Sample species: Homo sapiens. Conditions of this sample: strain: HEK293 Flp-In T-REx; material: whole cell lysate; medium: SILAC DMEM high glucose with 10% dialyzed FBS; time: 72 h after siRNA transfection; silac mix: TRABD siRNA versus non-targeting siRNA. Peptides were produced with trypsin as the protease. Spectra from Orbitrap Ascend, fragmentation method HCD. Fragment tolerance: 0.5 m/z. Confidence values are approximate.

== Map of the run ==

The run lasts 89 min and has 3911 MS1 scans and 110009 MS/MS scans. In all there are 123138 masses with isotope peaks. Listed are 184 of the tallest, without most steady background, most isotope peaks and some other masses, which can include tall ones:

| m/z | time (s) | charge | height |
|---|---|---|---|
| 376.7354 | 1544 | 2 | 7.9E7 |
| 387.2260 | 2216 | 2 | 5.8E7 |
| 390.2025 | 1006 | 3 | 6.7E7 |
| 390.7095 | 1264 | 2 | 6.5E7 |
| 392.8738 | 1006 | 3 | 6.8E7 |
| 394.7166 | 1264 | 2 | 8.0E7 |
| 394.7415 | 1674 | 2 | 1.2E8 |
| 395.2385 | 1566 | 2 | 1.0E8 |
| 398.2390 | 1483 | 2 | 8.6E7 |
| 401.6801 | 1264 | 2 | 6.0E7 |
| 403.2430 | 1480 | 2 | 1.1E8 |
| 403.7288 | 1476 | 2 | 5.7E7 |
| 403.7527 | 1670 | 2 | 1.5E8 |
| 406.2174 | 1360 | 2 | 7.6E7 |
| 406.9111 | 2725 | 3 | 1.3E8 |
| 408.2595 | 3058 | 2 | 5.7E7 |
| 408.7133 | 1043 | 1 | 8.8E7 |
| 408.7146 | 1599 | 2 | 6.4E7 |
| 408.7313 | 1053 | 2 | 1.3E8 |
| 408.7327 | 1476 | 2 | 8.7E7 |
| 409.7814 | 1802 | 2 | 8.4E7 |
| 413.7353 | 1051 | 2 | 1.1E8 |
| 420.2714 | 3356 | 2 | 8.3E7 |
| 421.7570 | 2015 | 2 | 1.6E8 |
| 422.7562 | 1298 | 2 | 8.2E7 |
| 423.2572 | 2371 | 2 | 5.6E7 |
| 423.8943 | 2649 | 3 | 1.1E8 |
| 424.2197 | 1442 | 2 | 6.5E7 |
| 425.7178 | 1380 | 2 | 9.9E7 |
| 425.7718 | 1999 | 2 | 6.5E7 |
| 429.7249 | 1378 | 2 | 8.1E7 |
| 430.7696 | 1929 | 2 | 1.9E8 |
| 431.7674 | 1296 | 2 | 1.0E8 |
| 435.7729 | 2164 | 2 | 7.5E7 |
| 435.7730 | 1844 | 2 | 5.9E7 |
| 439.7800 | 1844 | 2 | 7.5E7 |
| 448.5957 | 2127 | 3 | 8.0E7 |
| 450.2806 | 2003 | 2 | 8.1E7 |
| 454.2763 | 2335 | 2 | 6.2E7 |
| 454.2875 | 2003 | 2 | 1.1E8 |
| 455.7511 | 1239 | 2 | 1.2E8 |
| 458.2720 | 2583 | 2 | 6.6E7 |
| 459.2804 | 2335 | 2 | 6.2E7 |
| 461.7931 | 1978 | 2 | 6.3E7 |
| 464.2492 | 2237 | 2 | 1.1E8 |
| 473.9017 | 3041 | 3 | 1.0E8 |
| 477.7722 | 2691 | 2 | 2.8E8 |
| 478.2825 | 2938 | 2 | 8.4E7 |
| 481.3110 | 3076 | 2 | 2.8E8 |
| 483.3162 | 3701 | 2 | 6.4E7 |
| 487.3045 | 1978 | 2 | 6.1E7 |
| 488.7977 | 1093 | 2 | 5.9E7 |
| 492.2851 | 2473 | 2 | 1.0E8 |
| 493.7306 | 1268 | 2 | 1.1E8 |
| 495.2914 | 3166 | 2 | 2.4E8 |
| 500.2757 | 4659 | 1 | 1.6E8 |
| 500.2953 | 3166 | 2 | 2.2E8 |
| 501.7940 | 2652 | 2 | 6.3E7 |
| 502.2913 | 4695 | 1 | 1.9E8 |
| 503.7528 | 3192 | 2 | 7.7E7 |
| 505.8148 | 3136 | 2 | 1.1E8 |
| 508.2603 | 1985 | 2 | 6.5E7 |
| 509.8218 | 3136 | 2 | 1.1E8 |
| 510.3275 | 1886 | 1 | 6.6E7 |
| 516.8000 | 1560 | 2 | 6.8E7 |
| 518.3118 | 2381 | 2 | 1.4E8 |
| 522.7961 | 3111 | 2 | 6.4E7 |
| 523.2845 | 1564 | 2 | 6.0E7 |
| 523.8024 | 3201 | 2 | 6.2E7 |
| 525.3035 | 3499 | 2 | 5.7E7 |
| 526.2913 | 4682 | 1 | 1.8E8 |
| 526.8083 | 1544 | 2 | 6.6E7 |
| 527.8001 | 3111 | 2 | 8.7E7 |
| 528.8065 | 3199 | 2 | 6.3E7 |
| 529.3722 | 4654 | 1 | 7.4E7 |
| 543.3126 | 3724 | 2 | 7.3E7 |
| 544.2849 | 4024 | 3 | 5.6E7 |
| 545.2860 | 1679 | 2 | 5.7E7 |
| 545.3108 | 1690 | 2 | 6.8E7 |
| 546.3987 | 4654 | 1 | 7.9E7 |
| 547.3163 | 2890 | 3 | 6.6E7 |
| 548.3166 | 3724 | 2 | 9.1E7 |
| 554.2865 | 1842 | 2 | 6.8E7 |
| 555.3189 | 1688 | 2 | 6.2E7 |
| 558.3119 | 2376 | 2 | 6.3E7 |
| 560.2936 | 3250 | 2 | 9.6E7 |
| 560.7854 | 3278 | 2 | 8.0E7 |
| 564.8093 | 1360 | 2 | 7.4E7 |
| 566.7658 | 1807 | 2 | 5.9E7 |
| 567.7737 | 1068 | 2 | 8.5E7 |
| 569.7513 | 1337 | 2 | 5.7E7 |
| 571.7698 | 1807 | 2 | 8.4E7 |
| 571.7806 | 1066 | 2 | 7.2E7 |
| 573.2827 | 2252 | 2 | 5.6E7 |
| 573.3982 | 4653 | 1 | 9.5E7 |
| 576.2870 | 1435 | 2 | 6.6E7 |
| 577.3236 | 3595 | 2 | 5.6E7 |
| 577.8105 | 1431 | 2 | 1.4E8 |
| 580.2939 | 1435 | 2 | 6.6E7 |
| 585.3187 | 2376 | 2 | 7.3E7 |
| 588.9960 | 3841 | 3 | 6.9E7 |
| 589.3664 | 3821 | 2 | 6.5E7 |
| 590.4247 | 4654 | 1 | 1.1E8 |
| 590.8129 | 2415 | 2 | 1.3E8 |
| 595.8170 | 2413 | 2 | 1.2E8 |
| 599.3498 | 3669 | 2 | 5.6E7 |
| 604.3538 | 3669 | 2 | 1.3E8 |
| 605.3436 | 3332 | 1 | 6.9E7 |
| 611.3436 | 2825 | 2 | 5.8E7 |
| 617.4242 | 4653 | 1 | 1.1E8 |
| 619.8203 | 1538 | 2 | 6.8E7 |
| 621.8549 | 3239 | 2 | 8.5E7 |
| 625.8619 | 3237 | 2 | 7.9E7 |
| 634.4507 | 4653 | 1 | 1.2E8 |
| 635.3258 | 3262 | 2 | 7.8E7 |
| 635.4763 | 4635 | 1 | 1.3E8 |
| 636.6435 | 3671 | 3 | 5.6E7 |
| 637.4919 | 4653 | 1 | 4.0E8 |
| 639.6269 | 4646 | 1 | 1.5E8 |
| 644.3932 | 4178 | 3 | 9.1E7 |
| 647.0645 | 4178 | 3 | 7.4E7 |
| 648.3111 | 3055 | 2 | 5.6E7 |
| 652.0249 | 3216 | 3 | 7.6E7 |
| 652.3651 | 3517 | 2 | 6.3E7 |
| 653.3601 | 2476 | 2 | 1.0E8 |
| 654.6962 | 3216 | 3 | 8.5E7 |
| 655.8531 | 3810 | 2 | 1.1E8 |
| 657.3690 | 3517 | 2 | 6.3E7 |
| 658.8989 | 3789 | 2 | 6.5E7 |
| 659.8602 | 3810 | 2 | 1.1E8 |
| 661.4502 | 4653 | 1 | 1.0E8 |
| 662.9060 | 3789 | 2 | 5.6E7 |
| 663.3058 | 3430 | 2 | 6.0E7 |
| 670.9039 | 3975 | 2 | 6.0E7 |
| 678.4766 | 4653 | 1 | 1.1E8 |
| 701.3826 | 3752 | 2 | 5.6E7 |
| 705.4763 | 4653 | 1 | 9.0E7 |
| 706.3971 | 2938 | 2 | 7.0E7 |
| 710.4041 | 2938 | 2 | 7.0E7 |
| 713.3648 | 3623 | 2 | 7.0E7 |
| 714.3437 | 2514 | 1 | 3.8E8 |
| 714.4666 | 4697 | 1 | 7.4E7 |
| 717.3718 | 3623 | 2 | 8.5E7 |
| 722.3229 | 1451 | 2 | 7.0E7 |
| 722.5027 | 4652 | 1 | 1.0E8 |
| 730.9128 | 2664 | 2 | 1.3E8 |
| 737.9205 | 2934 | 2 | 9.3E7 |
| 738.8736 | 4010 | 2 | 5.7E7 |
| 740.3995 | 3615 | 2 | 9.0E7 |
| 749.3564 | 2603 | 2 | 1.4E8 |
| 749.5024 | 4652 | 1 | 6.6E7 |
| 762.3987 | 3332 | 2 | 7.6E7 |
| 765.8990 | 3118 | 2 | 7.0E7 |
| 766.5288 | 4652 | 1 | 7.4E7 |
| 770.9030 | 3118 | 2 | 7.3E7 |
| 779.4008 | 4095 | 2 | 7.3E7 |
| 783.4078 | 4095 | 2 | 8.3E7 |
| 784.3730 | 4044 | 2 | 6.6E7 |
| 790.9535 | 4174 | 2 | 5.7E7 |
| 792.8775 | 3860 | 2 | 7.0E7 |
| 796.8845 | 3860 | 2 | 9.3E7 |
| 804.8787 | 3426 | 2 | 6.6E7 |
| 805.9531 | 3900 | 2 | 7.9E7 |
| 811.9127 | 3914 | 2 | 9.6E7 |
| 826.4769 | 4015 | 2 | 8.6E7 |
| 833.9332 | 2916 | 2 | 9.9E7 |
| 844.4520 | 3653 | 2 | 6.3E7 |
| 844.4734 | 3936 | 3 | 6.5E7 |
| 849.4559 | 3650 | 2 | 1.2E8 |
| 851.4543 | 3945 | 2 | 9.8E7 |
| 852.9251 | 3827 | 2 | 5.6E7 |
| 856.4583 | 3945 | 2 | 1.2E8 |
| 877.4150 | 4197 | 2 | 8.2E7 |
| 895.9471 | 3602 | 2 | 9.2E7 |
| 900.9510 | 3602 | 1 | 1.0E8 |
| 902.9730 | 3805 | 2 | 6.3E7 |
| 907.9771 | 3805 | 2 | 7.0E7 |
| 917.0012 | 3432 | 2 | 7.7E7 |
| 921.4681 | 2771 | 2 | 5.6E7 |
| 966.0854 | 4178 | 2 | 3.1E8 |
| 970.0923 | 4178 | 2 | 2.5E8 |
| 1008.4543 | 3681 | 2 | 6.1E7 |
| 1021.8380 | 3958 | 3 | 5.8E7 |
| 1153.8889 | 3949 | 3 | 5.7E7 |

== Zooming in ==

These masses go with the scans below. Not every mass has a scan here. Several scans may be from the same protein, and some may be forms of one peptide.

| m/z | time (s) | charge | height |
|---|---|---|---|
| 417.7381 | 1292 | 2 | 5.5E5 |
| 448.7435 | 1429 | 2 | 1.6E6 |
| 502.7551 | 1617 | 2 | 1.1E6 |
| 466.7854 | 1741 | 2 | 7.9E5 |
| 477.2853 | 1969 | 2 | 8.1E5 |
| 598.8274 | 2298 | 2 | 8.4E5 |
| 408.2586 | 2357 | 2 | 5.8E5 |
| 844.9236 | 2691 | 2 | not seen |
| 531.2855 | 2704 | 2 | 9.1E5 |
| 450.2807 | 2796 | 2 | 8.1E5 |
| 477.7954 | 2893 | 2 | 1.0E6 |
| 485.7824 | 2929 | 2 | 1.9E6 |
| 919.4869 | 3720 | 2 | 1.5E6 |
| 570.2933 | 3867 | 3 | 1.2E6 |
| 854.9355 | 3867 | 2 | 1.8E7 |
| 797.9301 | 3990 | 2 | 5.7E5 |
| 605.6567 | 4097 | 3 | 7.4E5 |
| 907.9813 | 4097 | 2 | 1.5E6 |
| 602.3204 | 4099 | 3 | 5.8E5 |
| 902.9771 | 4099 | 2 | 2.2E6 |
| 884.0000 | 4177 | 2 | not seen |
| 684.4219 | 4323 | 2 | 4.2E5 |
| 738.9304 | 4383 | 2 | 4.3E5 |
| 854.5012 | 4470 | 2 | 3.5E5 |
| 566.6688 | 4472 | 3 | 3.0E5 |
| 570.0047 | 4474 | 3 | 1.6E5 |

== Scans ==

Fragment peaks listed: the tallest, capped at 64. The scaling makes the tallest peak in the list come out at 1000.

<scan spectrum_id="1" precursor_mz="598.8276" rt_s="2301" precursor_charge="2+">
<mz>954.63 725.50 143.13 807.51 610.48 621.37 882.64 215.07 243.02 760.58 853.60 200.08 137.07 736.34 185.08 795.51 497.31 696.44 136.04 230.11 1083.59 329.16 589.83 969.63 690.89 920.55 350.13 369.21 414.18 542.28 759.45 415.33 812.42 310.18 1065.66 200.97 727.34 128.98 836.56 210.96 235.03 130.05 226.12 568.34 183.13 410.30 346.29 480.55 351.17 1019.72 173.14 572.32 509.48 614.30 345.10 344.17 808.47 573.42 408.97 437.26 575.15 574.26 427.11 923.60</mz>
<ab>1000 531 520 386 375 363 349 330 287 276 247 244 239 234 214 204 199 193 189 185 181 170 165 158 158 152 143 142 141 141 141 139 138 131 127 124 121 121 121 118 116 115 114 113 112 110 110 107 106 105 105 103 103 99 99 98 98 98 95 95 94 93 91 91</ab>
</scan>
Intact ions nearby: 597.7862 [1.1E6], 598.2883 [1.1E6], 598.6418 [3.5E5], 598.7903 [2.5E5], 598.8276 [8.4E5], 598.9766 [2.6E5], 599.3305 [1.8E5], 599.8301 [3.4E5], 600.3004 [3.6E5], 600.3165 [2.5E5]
What each peak is:
y1 185.08
y3 369.21
y4 497.31
y5 610.48
y6 725.50
y7 853.60
y8 954.63
y9 1083.59
b2 243.02
b3 344.17
a2 215.07
p-H2O²⁺ 589.83
Peptide: IETQDIQALR[Label:13C(6)15N(4)] (99%)
Protein: NAD-dependent malic enzyme, mitochondrial (ME2, P23368)

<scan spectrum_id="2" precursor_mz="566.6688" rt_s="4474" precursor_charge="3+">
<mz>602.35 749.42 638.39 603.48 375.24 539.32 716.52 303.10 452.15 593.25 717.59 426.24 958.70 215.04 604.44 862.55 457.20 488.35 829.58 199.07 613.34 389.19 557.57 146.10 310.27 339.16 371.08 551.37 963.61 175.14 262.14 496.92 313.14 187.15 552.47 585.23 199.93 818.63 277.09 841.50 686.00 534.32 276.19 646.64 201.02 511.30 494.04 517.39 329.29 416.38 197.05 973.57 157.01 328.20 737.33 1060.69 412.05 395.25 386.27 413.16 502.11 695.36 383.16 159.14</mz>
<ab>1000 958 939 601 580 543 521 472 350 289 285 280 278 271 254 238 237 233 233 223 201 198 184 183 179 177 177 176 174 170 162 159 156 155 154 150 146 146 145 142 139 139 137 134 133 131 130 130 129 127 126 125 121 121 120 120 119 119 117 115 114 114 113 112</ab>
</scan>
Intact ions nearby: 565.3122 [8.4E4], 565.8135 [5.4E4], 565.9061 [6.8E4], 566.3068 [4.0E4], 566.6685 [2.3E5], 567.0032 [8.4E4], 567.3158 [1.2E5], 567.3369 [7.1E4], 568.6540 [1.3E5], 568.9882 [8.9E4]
What each peak is:
y1 175.14
y2 262.14
y3 375.24
y4 488.35
y5 602.35
y6 749.42
y7 862.55
y8 963.61
y9 1060.69
b3 313.14
b4 426.24
b5 539.32
b6 638.39
a5 511.30
Peptide: SPQILVPTLFNLLSR (99%)
Protein: HEAT repeat-containing protein 1 (HEATR1, Q9H583)

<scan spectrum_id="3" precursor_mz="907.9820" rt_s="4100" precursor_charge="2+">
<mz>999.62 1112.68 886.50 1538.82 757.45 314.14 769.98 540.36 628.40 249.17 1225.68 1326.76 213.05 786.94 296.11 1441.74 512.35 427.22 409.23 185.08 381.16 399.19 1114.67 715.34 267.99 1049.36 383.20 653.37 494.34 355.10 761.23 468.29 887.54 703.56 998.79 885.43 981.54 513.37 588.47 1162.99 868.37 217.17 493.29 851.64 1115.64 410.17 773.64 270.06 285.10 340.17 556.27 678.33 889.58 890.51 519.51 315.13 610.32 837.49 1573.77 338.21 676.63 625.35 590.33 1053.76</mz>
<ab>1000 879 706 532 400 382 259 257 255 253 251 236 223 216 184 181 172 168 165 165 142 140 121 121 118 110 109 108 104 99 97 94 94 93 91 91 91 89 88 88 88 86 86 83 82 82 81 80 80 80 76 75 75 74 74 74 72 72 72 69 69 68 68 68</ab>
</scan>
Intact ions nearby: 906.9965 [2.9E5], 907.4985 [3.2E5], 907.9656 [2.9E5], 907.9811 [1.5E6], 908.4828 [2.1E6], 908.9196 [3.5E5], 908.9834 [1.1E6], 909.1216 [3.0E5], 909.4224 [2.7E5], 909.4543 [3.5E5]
What each peak is:
y1 185.08
y4 468.29
y5 628.40
y6 757.45
y7 886.50
y8 999.62
y9 1112.68
y10 1225.68
y11 1326.76
y12 1441.74
y13 1538.82
y13²⁺ 769.98
b5 590.33
y5-H2O 610.32
y7-H2O 868.37
y8-H2O 981.54
a2 249.17
y7+i 887.54
Peptide: YLPDTLLLEEC[Carbamidomethyl]GLLR[Label:13C(6)15N(4)] (99%)
Protein: Catechol O-methyltransferase (COMT, P21964)

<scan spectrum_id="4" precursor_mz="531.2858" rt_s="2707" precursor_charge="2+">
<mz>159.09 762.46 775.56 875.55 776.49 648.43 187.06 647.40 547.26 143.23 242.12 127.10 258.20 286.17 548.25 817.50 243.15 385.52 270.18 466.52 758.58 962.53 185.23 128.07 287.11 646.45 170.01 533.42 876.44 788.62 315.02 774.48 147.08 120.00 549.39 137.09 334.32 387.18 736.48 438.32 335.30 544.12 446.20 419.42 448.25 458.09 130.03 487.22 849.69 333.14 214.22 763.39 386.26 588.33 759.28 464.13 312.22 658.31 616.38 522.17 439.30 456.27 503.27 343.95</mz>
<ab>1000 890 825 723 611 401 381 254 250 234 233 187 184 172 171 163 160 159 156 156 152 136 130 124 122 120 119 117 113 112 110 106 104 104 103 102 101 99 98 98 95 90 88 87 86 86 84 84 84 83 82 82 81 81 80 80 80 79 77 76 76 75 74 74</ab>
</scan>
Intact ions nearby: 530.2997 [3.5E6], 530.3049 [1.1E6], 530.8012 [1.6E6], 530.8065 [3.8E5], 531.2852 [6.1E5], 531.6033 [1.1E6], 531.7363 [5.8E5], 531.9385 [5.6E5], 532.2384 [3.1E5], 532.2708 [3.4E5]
What each peak is:
y1 185.23
y3 487.22
y4 616.38
y5 776.49
y6 875.55
y6²⁺ 438.32
b2 286.17
b3 446.20
y2-NH3 334.32
a2 258.20
p-H2O²⁺ 522.17
y6+i 876.44
Peptide: WVC[Carbamidomethyl]EK[Label:13C(6)15N(2)]R[Label:13C(6)15N(4)]R[Label:13C(6)15N(4)] (90%) / SVLGGDC[Carbamidomethyl]LLK (5%)
Protein: Asialoglycoprotein receptor 2 (ASGR2, P07307)

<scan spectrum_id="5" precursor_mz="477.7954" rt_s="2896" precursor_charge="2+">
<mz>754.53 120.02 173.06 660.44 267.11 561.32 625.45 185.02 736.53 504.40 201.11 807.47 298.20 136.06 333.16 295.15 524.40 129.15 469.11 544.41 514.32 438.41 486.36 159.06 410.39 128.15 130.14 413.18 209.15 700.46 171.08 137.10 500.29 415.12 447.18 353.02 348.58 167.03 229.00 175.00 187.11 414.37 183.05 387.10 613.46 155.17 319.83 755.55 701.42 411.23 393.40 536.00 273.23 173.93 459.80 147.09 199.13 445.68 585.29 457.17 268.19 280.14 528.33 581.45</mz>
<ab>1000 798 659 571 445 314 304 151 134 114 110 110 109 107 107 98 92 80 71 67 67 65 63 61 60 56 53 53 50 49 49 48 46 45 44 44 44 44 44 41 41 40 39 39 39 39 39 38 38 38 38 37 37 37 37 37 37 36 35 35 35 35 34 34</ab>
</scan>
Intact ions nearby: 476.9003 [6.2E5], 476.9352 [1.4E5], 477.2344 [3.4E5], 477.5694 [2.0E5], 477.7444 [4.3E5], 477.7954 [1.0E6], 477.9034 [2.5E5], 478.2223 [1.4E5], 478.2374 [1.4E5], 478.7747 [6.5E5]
What each peak is:
y1 185.02
y2 298.20
y4 524.40
y5 625.45
y6 754.53
b2 201.11
b5 544.41
y3-H2O 393.40
y6-H2O 736.53
b2-H2O 183.05
b4-H2O 413.18
a2 173.06
y6+i 755.55
Peptide: TVETLLLR[Label:13C(6)15N(4)] (99%)
Protein: Complex I assembly factor ACAD9, mitochondrial (ACAD9, Q9H845)

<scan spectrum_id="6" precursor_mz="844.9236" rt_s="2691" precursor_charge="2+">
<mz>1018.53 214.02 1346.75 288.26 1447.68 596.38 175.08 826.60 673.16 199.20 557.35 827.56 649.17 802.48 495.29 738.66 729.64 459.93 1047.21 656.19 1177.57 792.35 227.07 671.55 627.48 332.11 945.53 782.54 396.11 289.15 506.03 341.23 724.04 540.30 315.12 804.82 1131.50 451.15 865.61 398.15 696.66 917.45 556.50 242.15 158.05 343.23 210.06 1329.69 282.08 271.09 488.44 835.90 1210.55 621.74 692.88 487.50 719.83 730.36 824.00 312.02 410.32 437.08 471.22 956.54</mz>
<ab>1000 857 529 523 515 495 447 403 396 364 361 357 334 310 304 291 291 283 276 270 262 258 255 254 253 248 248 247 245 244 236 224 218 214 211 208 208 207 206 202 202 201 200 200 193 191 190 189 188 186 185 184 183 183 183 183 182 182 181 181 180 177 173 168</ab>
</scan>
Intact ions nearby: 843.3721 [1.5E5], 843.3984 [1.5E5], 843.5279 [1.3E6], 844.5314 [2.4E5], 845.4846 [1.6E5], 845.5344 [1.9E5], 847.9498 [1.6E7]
What each peak is:
y1 175.08
y6 673.16
y7 802.48
y8 917.45
y9 1018.53
y10 1131.50
y12 1346.75
y13 1447.68
b2 242.15
b3 343.23
b6 671.55
b12 1329.69
y1-NH3 158.05
b5-H2O 540.30
a3 315.12
a2 or y2-H2O 214.02
p-H2O²⁺ 835.90
Peptide: [Carbamidomethyl]-ALTSQLTDEELAQGR (70%) / none of these (30%)
Protein: NAD-dependent malic enzyme, mitochondrial (ME2, P23368), if the peptide is right

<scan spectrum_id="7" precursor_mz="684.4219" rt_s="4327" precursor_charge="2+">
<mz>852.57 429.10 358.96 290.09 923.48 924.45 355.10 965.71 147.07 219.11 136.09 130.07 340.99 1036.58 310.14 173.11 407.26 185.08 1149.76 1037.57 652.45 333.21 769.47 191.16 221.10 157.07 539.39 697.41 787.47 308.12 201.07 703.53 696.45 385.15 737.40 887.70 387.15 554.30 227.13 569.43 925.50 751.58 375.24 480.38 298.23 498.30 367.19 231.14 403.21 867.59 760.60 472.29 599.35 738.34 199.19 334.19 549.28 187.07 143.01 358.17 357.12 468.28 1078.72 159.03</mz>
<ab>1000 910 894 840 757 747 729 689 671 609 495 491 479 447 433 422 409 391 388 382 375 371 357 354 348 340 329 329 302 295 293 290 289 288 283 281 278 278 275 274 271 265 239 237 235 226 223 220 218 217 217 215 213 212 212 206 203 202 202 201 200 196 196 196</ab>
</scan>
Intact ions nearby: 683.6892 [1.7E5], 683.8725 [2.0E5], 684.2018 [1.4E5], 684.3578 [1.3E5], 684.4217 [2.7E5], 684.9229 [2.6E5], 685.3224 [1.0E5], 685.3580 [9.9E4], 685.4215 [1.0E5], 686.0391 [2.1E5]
What each peak is:
y3 355.10
y4 468.28
y5 539.39
y6 652.45
y7 751.58
y8 852.57
y9 965.71
y10 1078.72
y11 1149.76
b2 219.11
b3 290.09
b4 403.21
b2-H2O 201.07
b4-H2O 385.15
b5-H2O 498.30
b6-H2O 599.35
a2 191.16
a4 375.24
Peptide: FAALITVLALAEK[Label:13C(6)15N(2)] (99%)
Protein: HEAT repeat-containing protein 1 (HEATR1, Q9H583)

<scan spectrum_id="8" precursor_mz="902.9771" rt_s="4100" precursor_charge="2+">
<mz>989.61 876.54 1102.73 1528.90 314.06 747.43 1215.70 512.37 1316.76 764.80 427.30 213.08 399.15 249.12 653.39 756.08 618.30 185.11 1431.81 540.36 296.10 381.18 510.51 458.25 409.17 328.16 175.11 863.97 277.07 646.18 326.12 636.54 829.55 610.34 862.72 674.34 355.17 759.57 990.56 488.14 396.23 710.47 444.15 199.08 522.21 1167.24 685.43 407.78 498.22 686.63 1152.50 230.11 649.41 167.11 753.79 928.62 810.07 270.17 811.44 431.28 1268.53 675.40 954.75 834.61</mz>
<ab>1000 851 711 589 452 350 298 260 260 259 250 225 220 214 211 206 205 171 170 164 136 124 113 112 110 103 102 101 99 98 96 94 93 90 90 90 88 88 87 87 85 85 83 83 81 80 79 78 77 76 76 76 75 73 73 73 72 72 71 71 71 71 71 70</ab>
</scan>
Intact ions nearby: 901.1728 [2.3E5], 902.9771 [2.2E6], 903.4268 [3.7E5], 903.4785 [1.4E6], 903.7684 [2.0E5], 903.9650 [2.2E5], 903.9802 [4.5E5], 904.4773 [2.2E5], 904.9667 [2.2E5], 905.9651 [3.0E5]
Relative to scan 3, the neutral mass is about 10.01 Da lighter. Shifted by that mass: scan 3's y1 to 175.11, y4 to 458.25, y5 to 618.30, y6 to 747.43, y7 to 876.54.
What each peak is:
y1 175.11
y4 458.25
y5 618.30
y6 747.43
y7 876.54
y8 989.61
y9 1102.73
y10 1215.70
y11 1316.76
y12 1431.81
y13 1528.90
b2 277.07
y2-H2O 270.17
y13-H2O²⁺ 756.08
b6-H2O 685.43
a2 249.12
y8+i 990.56
Peptide: YLPDTLLLEEC[Carbamidomethyl]GLLR (99%)
Protein: Catechol O-methyltransferase (COMT, P21964)

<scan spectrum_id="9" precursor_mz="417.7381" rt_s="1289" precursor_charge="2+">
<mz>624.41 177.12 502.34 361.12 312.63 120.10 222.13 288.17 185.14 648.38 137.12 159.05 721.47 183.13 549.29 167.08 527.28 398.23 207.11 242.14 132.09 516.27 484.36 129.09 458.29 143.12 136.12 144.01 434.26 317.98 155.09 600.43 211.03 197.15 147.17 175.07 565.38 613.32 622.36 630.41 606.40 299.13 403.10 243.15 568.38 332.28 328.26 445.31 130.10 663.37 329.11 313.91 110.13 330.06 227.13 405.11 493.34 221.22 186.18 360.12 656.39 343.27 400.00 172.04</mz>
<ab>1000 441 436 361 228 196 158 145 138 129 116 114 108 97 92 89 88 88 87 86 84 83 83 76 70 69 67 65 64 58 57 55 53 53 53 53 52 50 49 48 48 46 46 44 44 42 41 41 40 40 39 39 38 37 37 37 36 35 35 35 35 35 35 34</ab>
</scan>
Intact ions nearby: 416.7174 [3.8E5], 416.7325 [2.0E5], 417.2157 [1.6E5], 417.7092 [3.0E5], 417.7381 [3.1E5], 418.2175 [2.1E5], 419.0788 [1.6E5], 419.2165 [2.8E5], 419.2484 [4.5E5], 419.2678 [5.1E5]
What each peak is:
y1 185.14
y2 299.13
y3 398.23
y4 527.28
y5 624.41
y5²⁺ 312.63
y6 721.47
y6²⁺ 361.12
y1-H2O 167.08
y5-H2O 606.40
a2 183.13
a6 622.36
Peptide: LPPEVNR[Label:13C(6)15N(4)] (99%)
Protein: Splicing factor 3B subunit 6 (SF3B6, Q9Y3B4)

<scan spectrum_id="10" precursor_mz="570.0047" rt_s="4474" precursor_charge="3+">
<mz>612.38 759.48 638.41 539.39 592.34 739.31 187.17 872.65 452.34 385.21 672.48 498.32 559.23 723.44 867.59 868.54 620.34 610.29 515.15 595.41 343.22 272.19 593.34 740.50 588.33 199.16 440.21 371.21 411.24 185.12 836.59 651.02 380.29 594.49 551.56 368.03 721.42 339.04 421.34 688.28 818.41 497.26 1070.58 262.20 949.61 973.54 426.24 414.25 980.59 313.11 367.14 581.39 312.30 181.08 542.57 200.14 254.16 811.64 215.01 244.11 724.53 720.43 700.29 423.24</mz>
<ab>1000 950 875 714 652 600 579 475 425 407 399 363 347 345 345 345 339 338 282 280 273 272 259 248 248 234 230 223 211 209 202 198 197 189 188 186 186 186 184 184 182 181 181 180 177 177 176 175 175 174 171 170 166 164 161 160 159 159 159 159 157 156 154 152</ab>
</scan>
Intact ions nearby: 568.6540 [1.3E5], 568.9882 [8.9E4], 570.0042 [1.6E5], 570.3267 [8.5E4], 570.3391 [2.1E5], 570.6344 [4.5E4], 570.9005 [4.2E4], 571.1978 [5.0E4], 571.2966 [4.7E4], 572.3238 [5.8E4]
Against scan 2, the neutral mass is about 10.01 Da heavier. The peaks in common include scan 2's b3, b4, b5 and b6. Shifted by that mass: that scan's y2 to 272.19, y3 to 385.21, y4 to 498.32, y5 to 612.38, y6 to 759.48.
What each peak is:
y2 272.19
y3 385.21
y4 498.32
y5 612.38
y6 759.48
y6²⁺ 380.29
y7 872.65
y8 973.54
y9 1070.58
b3 313.11
b4 426.24
b5 539.39
b6 638.41
b8 836.59
b9 949.61
y2-H2O 254.16
y5-NH3 595.41
y1 or b2 185.12
Peptide: SPQILVPTLFNLLSR[Label:13C(6)15N(4)] (99%)
Protein: HEAT repeat-containing protein 1 (HEATR1, Q9H583)

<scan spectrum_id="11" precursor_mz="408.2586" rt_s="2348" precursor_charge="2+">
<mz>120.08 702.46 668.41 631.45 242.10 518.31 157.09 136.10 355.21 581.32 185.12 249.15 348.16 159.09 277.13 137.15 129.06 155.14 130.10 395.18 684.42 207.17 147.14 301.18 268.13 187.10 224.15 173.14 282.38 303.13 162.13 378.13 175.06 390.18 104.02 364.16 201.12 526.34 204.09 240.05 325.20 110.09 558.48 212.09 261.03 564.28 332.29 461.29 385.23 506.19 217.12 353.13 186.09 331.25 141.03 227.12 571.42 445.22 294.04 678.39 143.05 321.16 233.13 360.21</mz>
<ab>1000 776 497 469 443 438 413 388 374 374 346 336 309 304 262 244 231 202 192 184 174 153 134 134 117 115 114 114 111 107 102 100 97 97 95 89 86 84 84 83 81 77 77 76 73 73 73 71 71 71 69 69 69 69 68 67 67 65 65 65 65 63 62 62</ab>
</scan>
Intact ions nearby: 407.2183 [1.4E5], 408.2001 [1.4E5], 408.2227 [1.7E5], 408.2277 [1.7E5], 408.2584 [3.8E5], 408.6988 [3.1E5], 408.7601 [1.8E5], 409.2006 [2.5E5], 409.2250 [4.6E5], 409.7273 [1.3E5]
What each peak is:
y1 155.14
y2 242.10
y3 355.21
y4 518.31
y5 631.45
y6 702.46
b2 185.12
b4 461.29
y2-H2O 224.15
y6-H2O 684.42
a2 157.09
Y immonium 136.10
Peptide: IAIYLSK[Label:13C(6)15N(2)] (99%)
Protein: HEAT repeat-containing protein 1 (HEATR1, Q9H583)

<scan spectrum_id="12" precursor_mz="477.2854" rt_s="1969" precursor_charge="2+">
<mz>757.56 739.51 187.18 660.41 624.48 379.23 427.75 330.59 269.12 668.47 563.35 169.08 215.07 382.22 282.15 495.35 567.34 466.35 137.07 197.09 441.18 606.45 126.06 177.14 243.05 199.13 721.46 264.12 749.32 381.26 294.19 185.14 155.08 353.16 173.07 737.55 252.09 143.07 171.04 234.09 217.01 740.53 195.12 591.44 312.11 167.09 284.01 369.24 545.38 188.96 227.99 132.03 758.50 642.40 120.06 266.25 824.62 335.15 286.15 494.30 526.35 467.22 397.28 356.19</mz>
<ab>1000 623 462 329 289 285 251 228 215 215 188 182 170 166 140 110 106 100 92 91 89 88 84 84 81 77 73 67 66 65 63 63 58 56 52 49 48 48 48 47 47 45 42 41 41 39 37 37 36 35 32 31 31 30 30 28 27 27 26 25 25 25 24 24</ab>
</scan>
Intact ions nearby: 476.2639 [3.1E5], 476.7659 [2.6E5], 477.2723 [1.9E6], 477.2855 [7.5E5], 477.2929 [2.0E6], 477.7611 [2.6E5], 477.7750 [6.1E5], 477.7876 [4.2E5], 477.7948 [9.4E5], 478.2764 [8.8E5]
What each peak is:
y1 185.14
y2 282.15
y3 353.16
y4 466.35
y5 567.34
y6 668.47
y7 739.51
b2 215.07
b3 286.15
y1-H2O 167.09
y2-H2O 264.12
y7-H2O 721.46
b2-H2O 197.09
b4-H2O 369.24
a2 187.18
y4+i 467.22
y7+i 740.53
Peptide: TLATTLAPR[Label:13C(6)15N(4)] (99%)
Protein: HEAT repeat-containing protein 1 (HEATR1, Q9H583)

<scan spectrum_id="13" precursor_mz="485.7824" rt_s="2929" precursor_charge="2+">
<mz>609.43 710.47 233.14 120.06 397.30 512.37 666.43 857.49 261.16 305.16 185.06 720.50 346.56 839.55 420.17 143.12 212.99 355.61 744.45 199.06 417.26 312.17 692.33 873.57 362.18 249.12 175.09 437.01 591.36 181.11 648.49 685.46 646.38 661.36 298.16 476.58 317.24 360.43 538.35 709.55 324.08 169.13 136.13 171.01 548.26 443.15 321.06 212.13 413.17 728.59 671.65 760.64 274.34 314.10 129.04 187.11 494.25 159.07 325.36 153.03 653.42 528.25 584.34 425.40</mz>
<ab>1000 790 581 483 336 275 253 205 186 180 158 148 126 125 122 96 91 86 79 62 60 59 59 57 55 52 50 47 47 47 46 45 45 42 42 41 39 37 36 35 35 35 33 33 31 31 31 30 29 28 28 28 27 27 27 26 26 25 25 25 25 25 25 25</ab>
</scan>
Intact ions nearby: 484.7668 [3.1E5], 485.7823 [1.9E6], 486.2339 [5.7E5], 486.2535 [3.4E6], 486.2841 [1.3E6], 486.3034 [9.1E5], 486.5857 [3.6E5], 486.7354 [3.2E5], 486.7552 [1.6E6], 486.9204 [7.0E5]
What each peak is:
y1 185.06
y2 298.16
y3 397.30
y4 512.37
y5 609.43
y5²⁺ 305.16
y6 710.47
y6²⁺ 355.61
y7 857.49
b2 261.16
b3 362.18
y4-H2O 494.25
y5-H2O 591.36
y6-H2O 692.33
y7-H2O 839.55
a2 233.14
F immonium 120.06
Peptide: LFTPDVIR[Label:13C(6)15N(4)] (99%)
Protein: NAD-dependent malic enzyme, mitochondrial (ME2, P23368)

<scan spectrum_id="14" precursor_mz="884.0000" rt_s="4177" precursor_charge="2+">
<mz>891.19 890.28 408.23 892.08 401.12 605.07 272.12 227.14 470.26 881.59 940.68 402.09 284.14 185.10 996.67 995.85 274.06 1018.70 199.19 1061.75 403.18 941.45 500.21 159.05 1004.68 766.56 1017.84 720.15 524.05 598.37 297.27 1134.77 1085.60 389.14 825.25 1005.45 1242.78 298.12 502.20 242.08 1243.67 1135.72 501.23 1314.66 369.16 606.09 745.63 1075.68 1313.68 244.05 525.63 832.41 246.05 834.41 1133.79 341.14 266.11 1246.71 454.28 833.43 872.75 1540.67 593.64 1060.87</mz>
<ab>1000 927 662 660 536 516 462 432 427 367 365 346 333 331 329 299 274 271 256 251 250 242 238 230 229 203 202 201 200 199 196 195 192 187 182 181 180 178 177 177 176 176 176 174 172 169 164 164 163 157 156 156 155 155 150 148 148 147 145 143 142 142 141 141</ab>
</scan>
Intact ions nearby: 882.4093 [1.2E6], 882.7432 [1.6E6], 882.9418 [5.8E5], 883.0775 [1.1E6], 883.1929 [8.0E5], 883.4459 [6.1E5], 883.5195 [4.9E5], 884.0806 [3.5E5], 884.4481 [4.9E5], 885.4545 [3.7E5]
What each peak is:
y4 408.23
y8 766.56
y11 1085.60
y13 1313.68
y16 1540.67
b2 227.14
b3 284.14
b5 454.28
b13 1246.71
b3-H2O 266.11
a2 199.19
a4 369.16
Peptide: ILGLGDLGVYGMGIPVGK[Label:13C(6)15N(2)] (55%) / none of these (45%)
Protein: NAD-dependent malic enzyme, mitochondrial (ME2, P23368), if the peptide is right

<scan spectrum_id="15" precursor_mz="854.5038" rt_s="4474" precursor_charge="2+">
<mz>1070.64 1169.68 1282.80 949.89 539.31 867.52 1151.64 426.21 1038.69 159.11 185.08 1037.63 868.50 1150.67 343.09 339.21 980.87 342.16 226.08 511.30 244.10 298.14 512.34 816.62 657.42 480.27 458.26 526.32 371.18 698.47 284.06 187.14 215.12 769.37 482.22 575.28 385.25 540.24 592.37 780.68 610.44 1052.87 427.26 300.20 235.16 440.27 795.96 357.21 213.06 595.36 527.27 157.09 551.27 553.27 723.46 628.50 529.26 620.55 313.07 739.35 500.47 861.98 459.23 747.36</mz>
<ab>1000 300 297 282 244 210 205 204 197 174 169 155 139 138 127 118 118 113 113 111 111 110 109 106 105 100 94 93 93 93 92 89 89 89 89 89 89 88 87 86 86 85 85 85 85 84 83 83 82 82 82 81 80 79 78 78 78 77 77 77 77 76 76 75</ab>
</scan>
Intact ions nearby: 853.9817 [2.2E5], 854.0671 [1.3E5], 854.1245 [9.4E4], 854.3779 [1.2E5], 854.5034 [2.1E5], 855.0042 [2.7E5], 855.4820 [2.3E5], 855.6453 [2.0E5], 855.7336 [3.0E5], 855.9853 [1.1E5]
The same neutral mass as scan 10, at another charge and at about the same time. Recurring here: that scan's b3, b4, b5, y3 and y9.
What each peak is:
y3 385.25
y9 1070.64
y10 1169.68
y11 1282.80
y12²⁺ 698.47
b3 313.07
b4 426.21
b5 539.31
y4-H2O 480.27
y5-NH3 595.36
y10-H2O 1151.64
b6-H2O 620.55
a2 157.09
a5 511.30
a6 610.44
y1 or b2 185.08
b5+i 540.24
Peptide: SPQILVPTLFNLLSR[Label:13C(6)15N(4)] (99%)
Protein: HEAT repeat-containing protein 1 (HEATR1, Q9H583)

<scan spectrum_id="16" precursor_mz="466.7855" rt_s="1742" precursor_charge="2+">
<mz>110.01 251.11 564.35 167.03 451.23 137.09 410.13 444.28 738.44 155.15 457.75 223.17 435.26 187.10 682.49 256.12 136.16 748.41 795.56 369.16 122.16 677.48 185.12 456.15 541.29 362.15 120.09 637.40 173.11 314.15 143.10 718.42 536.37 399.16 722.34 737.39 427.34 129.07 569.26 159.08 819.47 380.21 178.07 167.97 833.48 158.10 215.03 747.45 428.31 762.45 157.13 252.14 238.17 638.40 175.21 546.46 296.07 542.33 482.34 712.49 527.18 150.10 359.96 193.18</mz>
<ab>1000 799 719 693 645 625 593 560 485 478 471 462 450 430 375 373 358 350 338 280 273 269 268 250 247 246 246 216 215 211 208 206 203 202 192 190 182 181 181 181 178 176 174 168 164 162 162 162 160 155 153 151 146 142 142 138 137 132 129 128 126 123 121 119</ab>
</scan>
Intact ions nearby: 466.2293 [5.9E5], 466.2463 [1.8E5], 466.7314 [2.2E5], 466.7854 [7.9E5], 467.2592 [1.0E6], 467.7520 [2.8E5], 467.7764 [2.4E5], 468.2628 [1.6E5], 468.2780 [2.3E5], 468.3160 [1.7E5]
What each peak is:
y1 155.15
y2 256.12
y3 369.16
y4 482.34
y6 682.49
y7 795.56
b2 251.11
b3 380.21
b4 451.23
b5 564.35
b6 677.48
y1-H2O 137.09
y2-H2O 238.17
b3-H2O 362.15
a2 223.17
y5-NH3 or a5 536.37
p-H2O²⁺ 457.75
Peptide: HLEAILTK[Label:13C(6)15N(2)] (99%)
Protein: HEAT repeat-containing protein 1 (HEATR1, Q9H583)

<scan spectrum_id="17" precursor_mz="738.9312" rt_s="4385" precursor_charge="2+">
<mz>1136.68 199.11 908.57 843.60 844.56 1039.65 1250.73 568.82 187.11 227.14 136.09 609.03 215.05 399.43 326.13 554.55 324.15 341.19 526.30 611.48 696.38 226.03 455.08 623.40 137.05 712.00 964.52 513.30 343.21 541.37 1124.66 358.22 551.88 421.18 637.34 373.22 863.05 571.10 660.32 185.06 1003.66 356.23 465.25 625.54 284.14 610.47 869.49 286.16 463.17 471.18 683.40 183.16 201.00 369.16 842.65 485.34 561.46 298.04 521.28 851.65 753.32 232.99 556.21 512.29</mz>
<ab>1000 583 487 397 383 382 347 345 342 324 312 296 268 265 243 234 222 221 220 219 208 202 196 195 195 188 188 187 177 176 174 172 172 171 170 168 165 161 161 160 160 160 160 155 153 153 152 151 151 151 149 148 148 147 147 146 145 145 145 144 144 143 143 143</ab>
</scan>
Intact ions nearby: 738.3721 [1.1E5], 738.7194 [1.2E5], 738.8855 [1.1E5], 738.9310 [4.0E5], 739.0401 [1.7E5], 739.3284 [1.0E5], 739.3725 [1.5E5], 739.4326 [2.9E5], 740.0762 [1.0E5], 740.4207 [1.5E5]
What each peak is:
y4 526.30
y7 851.65
y8 908.57
y8²⁺ 455.08
y9 1039.65
y10 1136.68
y10²⁺ 568.82
y11 1250.73
b2 227.14
b3 341.19
b3-NH3 324.15
b4-NH3 421.18
a2 199.11
a5 541.37
Peptide: IINPMGLLVEELK[Label:13C(6)15N(2)] (99%)
Protein: Large ribosomal subunit protein mL44 (MRPL44, Q9H9J2)

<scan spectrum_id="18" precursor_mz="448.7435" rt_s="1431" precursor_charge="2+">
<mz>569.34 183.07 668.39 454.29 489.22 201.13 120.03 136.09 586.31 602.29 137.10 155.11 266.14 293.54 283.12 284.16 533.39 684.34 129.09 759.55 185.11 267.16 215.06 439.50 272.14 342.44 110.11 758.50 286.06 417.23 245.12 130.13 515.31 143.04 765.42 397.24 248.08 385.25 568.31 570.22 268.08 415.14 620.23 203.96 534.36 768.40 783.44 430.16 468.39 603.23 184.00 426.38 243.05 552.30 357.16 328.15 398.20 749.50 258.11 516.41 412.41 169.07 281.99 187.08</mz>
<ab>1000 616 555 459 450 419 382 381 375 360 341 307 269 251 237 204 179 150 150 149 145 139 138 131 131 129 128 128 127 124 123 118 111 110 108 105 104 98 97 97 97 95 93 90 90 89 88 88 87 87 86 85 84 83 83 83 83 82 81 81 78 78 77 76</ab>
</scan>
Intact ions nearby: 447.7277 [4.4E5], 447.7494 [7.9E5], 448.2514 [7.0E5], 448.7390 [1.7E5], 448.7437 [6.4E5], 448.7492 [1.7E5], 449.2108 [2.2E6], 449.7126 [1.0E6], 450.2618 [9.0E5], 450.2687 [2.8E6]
What each peak is:
y1 155.11
y2 284.16
y3 397.24
y4 454.29
y5 569.34
y6 668.39
b3 328.15
y2-H2O 266.14
y5-NH3 552.30
a2 201.13
y5+i 570.22
Peptide: EVVDGLEK[Label:13C(6)15N(2)] (99%)
Protein: Catechol O-methyltransferase (COMT, P21964)

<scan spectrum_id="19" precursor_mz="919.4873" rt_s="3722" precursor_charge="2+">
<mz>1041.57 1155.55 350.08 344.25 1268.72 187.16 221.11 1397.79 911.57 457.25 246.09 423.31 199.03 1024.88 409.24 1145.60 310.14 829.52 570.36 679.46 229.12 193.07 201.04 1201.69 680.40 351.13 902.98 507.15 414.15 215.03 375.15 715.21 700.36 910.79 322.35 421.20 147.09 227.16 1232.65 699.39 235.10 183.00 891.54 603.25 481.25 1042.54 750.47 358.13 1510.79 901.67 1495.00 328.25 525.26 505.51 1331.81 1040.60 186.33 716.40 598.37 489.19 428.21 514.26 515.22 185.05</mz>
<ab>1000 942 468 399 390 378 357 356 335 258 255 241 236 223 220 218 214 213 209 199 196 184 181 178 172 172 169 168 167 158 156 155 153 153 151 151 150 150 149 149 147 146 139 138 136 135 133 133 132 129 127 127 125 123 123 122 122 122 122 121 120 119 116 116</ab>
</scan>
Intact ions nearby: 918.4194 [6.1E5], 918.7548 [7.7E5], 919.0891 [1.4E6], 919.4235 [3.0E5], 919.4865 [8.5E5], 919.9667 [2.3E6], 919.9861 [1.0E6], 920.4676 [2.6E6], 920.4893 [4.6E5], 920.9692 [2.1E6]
What each peak is:
y1 185.05
y5 598.37
y7 829.52
y9 1041.57
y10 1155.55
y11 1268.72
y12 1397.79
y12²⁺ 699.39
y13 1510.79
b2 227.16
b3 328.25
b5 570.36
b4-H2O 423.31
p-H2O²⁺ 910.79
y9+i 1042.54
Peptide: LITIEINPDC[Carbamidomethyl]AAITQR[Label:13C(6)15N(4)] (99%)
Protein: Catechol O-methyltransferase (COMT, P21964)

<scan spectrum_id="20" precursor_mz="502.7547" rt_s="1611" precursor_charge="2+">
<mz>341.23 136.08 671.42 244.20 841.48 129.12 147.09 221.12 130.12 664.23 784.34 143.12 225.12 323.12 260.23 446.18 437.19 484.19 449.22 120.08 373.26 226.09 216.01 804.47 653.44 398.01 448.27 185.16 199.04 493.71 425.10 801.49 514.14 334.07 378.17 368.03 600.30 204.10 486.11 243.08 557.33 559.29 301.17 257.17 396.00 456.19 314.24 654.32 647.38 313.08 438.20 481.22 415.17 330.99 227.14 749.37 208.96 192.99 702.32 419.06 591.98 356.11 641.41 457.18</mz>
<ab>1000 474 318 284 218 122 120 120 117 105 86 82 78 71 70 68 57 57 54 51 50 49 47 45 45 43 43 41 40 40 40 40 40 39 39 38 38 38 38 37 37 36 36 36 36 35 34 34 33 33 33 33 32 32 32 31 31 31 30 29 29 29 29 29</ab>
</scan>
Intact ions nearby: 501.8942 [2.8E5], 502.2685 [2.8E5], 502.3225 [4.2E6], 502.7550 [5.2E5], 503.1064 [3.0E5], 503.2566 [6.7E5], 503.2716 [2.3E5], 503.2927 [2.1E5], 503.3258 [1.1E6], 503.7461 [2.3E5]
What each peak is:
y1 147.09
y2 244.20
y3 341.23
y4 456.19
y5 557.33
y6 671.42
y7 784.34
y8 841.48
b2 221.12
b4 448.27
b6 664.23
y1-H2O 129.12
y6-H2O 653.44
Peptide: YGINTDPPK (99%)
Protein: Splicing factor 3B subunit 6 (SF3B6, Q9Y3B4)

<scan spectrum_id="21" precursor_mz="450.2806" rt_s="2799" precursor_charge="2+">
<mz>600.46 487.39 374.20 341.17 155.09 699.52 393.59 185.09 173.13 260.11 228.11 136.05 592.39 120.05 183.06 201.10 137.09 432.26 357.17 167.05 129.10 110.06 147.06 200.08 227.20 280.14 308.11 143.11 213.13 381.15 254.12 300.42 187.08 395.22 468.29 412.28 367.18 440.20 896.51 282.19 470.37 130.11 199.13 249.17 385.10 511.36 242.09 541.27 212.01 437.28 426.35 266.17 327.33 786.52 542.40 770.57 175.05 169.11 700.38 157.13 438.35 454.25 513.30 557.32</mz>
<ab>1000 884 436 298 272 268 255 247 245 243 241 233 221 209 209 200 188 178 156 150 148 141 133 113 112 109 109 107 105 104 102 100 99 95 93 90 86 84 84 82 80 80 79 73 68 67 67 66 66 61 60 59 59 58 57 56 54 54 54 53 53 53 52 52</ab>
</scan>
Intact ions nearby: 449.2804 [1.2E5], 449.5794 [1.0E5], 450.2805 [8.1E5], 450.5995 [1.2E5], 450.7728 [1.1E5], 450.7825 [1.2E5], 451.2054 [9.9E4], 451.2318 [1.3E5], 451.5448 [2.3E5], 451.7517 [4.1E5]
What each peak is:
y1 147.06
y2 260.11
y3 374.20
y4 487.39
y5 600.46
y6 699.52
y7 770.57
b2 201.10
y1-H2O 129.10
b2-H2O 183.06
b3-H2O 282.19
b4-H2O 395.22
a2 173.13
y6+i 700.38
Peptide: EAVLLNLK (99%)
Protein: Large ribosomal subunit protein mL44 (MRPL44, Q9H9J2)

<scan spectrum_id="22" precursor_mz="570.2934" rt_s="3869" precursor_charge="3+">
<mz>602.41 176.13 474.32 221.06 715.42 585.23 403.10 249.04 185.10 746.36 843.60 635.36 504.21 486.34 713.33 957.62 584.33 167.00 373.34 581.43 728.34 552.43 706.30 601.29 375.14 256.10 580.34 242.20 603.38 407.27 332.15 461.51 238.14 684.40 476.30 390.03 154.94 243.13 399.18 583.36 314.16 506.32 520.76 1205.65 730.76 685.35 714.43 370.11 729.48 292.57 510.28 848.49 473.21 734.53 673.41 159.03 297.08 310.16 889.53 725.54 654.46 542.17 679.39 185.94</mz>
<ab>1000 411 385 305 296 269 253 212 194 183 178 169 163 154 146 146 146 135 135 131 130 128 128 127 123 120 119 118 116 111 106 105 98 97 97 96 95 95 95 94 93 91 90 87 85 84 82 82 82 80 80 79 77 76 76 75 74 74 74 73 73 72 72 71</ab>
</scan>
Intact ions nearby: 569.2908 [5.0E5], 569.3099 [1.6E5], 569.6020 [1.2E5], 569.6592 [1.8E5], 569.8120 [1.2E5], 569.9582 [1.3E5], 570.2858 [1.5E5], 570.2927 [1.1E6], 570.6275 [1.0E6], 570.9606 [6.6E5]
What each peak is:
y1 185.10
y2 332.15
y4 474.32
y5 602.41
y6 715.42
y7 843.60
y8 957.62
y10 1205.65
y13²⁺ 730.76
b2 249.04
b5 504.21
y2-H2O 314.16
y5-H2O 584.33
y5-NH3 585.23
y12-H2O²⁺ 673.41
b8-H2O 848.49
a2 221.06
b4 or y3 403.10
Peptide: FTPGTFTNQIQAAFR[Label:13C(6)15N(4)] (99%)
Protein: Small ribosomal subunit protein uS2 (RPSA, P08865)

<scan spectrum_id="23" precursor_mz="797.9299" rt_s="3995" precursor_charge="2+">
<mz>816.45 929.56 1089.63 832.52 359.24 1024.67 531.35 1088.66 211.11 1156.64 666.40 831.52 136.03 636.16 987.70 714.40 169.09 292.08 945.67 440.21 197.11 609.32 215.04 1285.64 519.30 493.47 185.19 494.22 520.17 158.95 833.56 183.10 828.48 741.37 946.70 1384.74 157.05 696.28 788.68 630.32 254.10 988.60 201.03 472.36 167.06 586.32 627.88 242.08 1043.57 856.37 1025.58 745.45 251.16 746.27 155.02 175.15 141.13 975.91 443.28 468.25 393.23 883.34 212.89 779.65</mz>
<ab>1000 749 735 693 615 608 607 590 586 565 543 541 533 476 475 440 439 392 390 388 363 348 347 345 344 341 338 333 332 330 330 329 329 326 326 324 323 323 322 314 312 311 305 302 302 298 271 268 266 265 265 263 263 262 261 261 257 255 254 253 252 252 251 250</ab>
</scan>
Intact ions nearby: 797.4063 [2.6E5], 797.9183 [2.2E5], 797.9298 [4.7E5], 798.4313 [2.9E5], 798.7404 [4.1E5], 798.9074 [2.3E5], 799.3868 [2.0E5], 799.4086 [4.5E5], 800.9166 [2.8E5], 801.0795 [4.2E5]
What each peak is:
y1 155.02
y3 359.24
y5 531.35
y6 630.32
y8 816.45
y9 929.56
y11 1156.64
y12 1285.64
y13 1384.74
y14²⁺ 741.37
b2 211.11
b6 666.40
b7 779.65
a2 183.10
p-H2O²⁺ 788.68
Peptide: IPVENILGEVGDGFK[Label:13C(6)15N(2)] (99%)
Protein: Complex I assembly factor ACAD9, mitochondrial (ACAD9, Q9H845)

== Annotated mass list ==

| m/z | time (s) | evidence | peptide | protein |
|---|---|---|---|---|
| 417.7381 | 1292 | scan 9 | LPPEVNR[Label:13C(6)15N(4)] | SF3B6 |
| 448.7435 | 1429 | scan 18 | EVVDGLEK[Label:13C(6)15N(2)] | COMT |
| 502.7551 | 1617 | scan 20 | YGINTDPPK | SF3B6 |
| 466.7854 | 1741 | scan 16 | HLEAILTK[Label:13C(6)15N(2)] | HEATR1 |
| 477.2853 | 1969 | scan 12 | TLATTLAPR[Label:13C(6)15N(4)] | HEATR1 |
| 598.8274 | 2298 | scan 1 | IETQDIQALR[Label:13C(6)15N(4)] | ME2 |
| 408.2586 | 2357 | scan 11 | IAIYLSK[Label:13C(6)15N(2)] | HEATR1 |
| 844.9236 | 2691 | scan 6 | [Carbamidomethyl]-ALTSQLTDEELAQGR (uncertain) | ME2, if the peptide is right |
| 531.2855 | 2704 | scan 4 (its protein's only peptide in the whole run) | WVC[Carbamidomethyl]EK[Label:13C(6)15N(2)]R[Label:13C(6)15N(4)]R[Label:13C(6)15N(4)] | ASGR2 (rests on one peptide) |
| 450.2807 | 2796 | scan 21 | EAVLLNLK | MRPL44 |
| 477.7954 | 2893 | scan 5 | TVETLLLR[Label:13C(6)15N(4)] | ACAD9 |
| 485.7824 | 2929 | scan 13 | LFTPDVIR[Label:13C(6)15N(4)] | ME2 |
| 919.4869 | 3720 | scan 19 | LITIEINPDC[Carbamidomethyl]AAITQR[Label:13C(6)15N(4)] | COMT |
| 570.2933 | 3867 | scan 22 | FTPGTFTNQIQAAFR[Label:13C(6)15N(4)] | RPSA |
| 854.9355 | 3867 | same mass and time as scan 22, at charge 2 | FTPGTFTNQIQAAFR[Label:13C(6)15N(4)] | RPSA |
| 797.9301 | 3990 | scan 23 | IPVENILGEVGDGFK[Label:13C(6)15N(2)] | ACAD9 |
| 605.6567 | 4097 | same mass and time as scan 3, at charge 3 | YLPDTLLLEEC[Carbamidomethyl]GLLR[Label:13C(6)15N(4)] | COMT |
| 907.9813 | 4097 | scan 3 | YLPDTLLLEEC[Carbamidomethyl]GLLR[Label:13C(6)15N(4)] | COMT |
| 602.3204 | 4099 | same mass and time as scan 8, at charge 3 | YLPDTLLLEEC[Carbamidomethyl]GLLR | COMT |
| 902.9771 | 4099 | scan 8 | YLPDTLLLEEC[Carbamidomethyl]GLLR | COMT |
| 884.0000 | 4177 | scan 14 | ILGLGDLGVYGMGIPVGK[Label:13C(6)15N(2)] (uncertain) | ME2, if the peptide is right |
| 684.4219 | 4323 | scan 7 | FAALITVLALAEK[Label:13C(6)15N(2)] | HEATR1 |
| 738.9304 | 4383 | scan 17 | IINPMGLLVEELK[Label:13C(6)15N(2)] | MRPL44 |
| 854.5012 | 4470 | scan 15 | SPQILVPTLFNLLSR[Label:13C(6)15N(4)] | HEATR1 |
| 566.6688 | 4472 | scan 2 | SPQILVPTLFNLLSR | HEATR1 |
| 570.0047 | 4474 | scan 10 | SPQILVPTLFNLLSR[Label:13C(6)15N(4)] | HEATR1 |

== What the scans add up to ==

- Scans 1 and 13: 2 peptides of NAD-dependent malic enzyme, mitochondrial (ME2, P23368). These scans cover residues 58-67 and 398-405 of its 584 residues. Scans 6 and 14 may belong here too.
- Scans 2, 7, 10, 11, 12, 15 and 16: 5 peptides of HEAT repeat-containing protein 1 (HEATR1, Q9H583). These scans cover residues 378-385, 621-627, 1222-1236, 1812-1820 and 2082-2094 of its 2144 residues.
- Scans 3, 8, 18 and 19: 3 peptides of Catechol O-methyltransferase (COMT, P21964). These scans cover residues 136-151, 197-211 and 252-259 of its 271 residues.
- Scans 5 and 23: 2 peptides of Complex I assembly factor ACAD9, mitochondrial (ACAD9, Q9H845). These scans cover residues 280-294 and 511-518 of its 621 residues.
- Scans 9 and 20: 2 peptides of Splicing factor 3B subunit 6 (SF3B6, Q9Y3B4). These scans cover residues 13-19 and 117-125 of its 125 residues.
- Scans 17 and 21: 2 peptides of Large ribosomal subunit protein mL44 (MRPL44, Q9H9J2). These scans cover residues 113-120 and 234-246 of its 332 residues.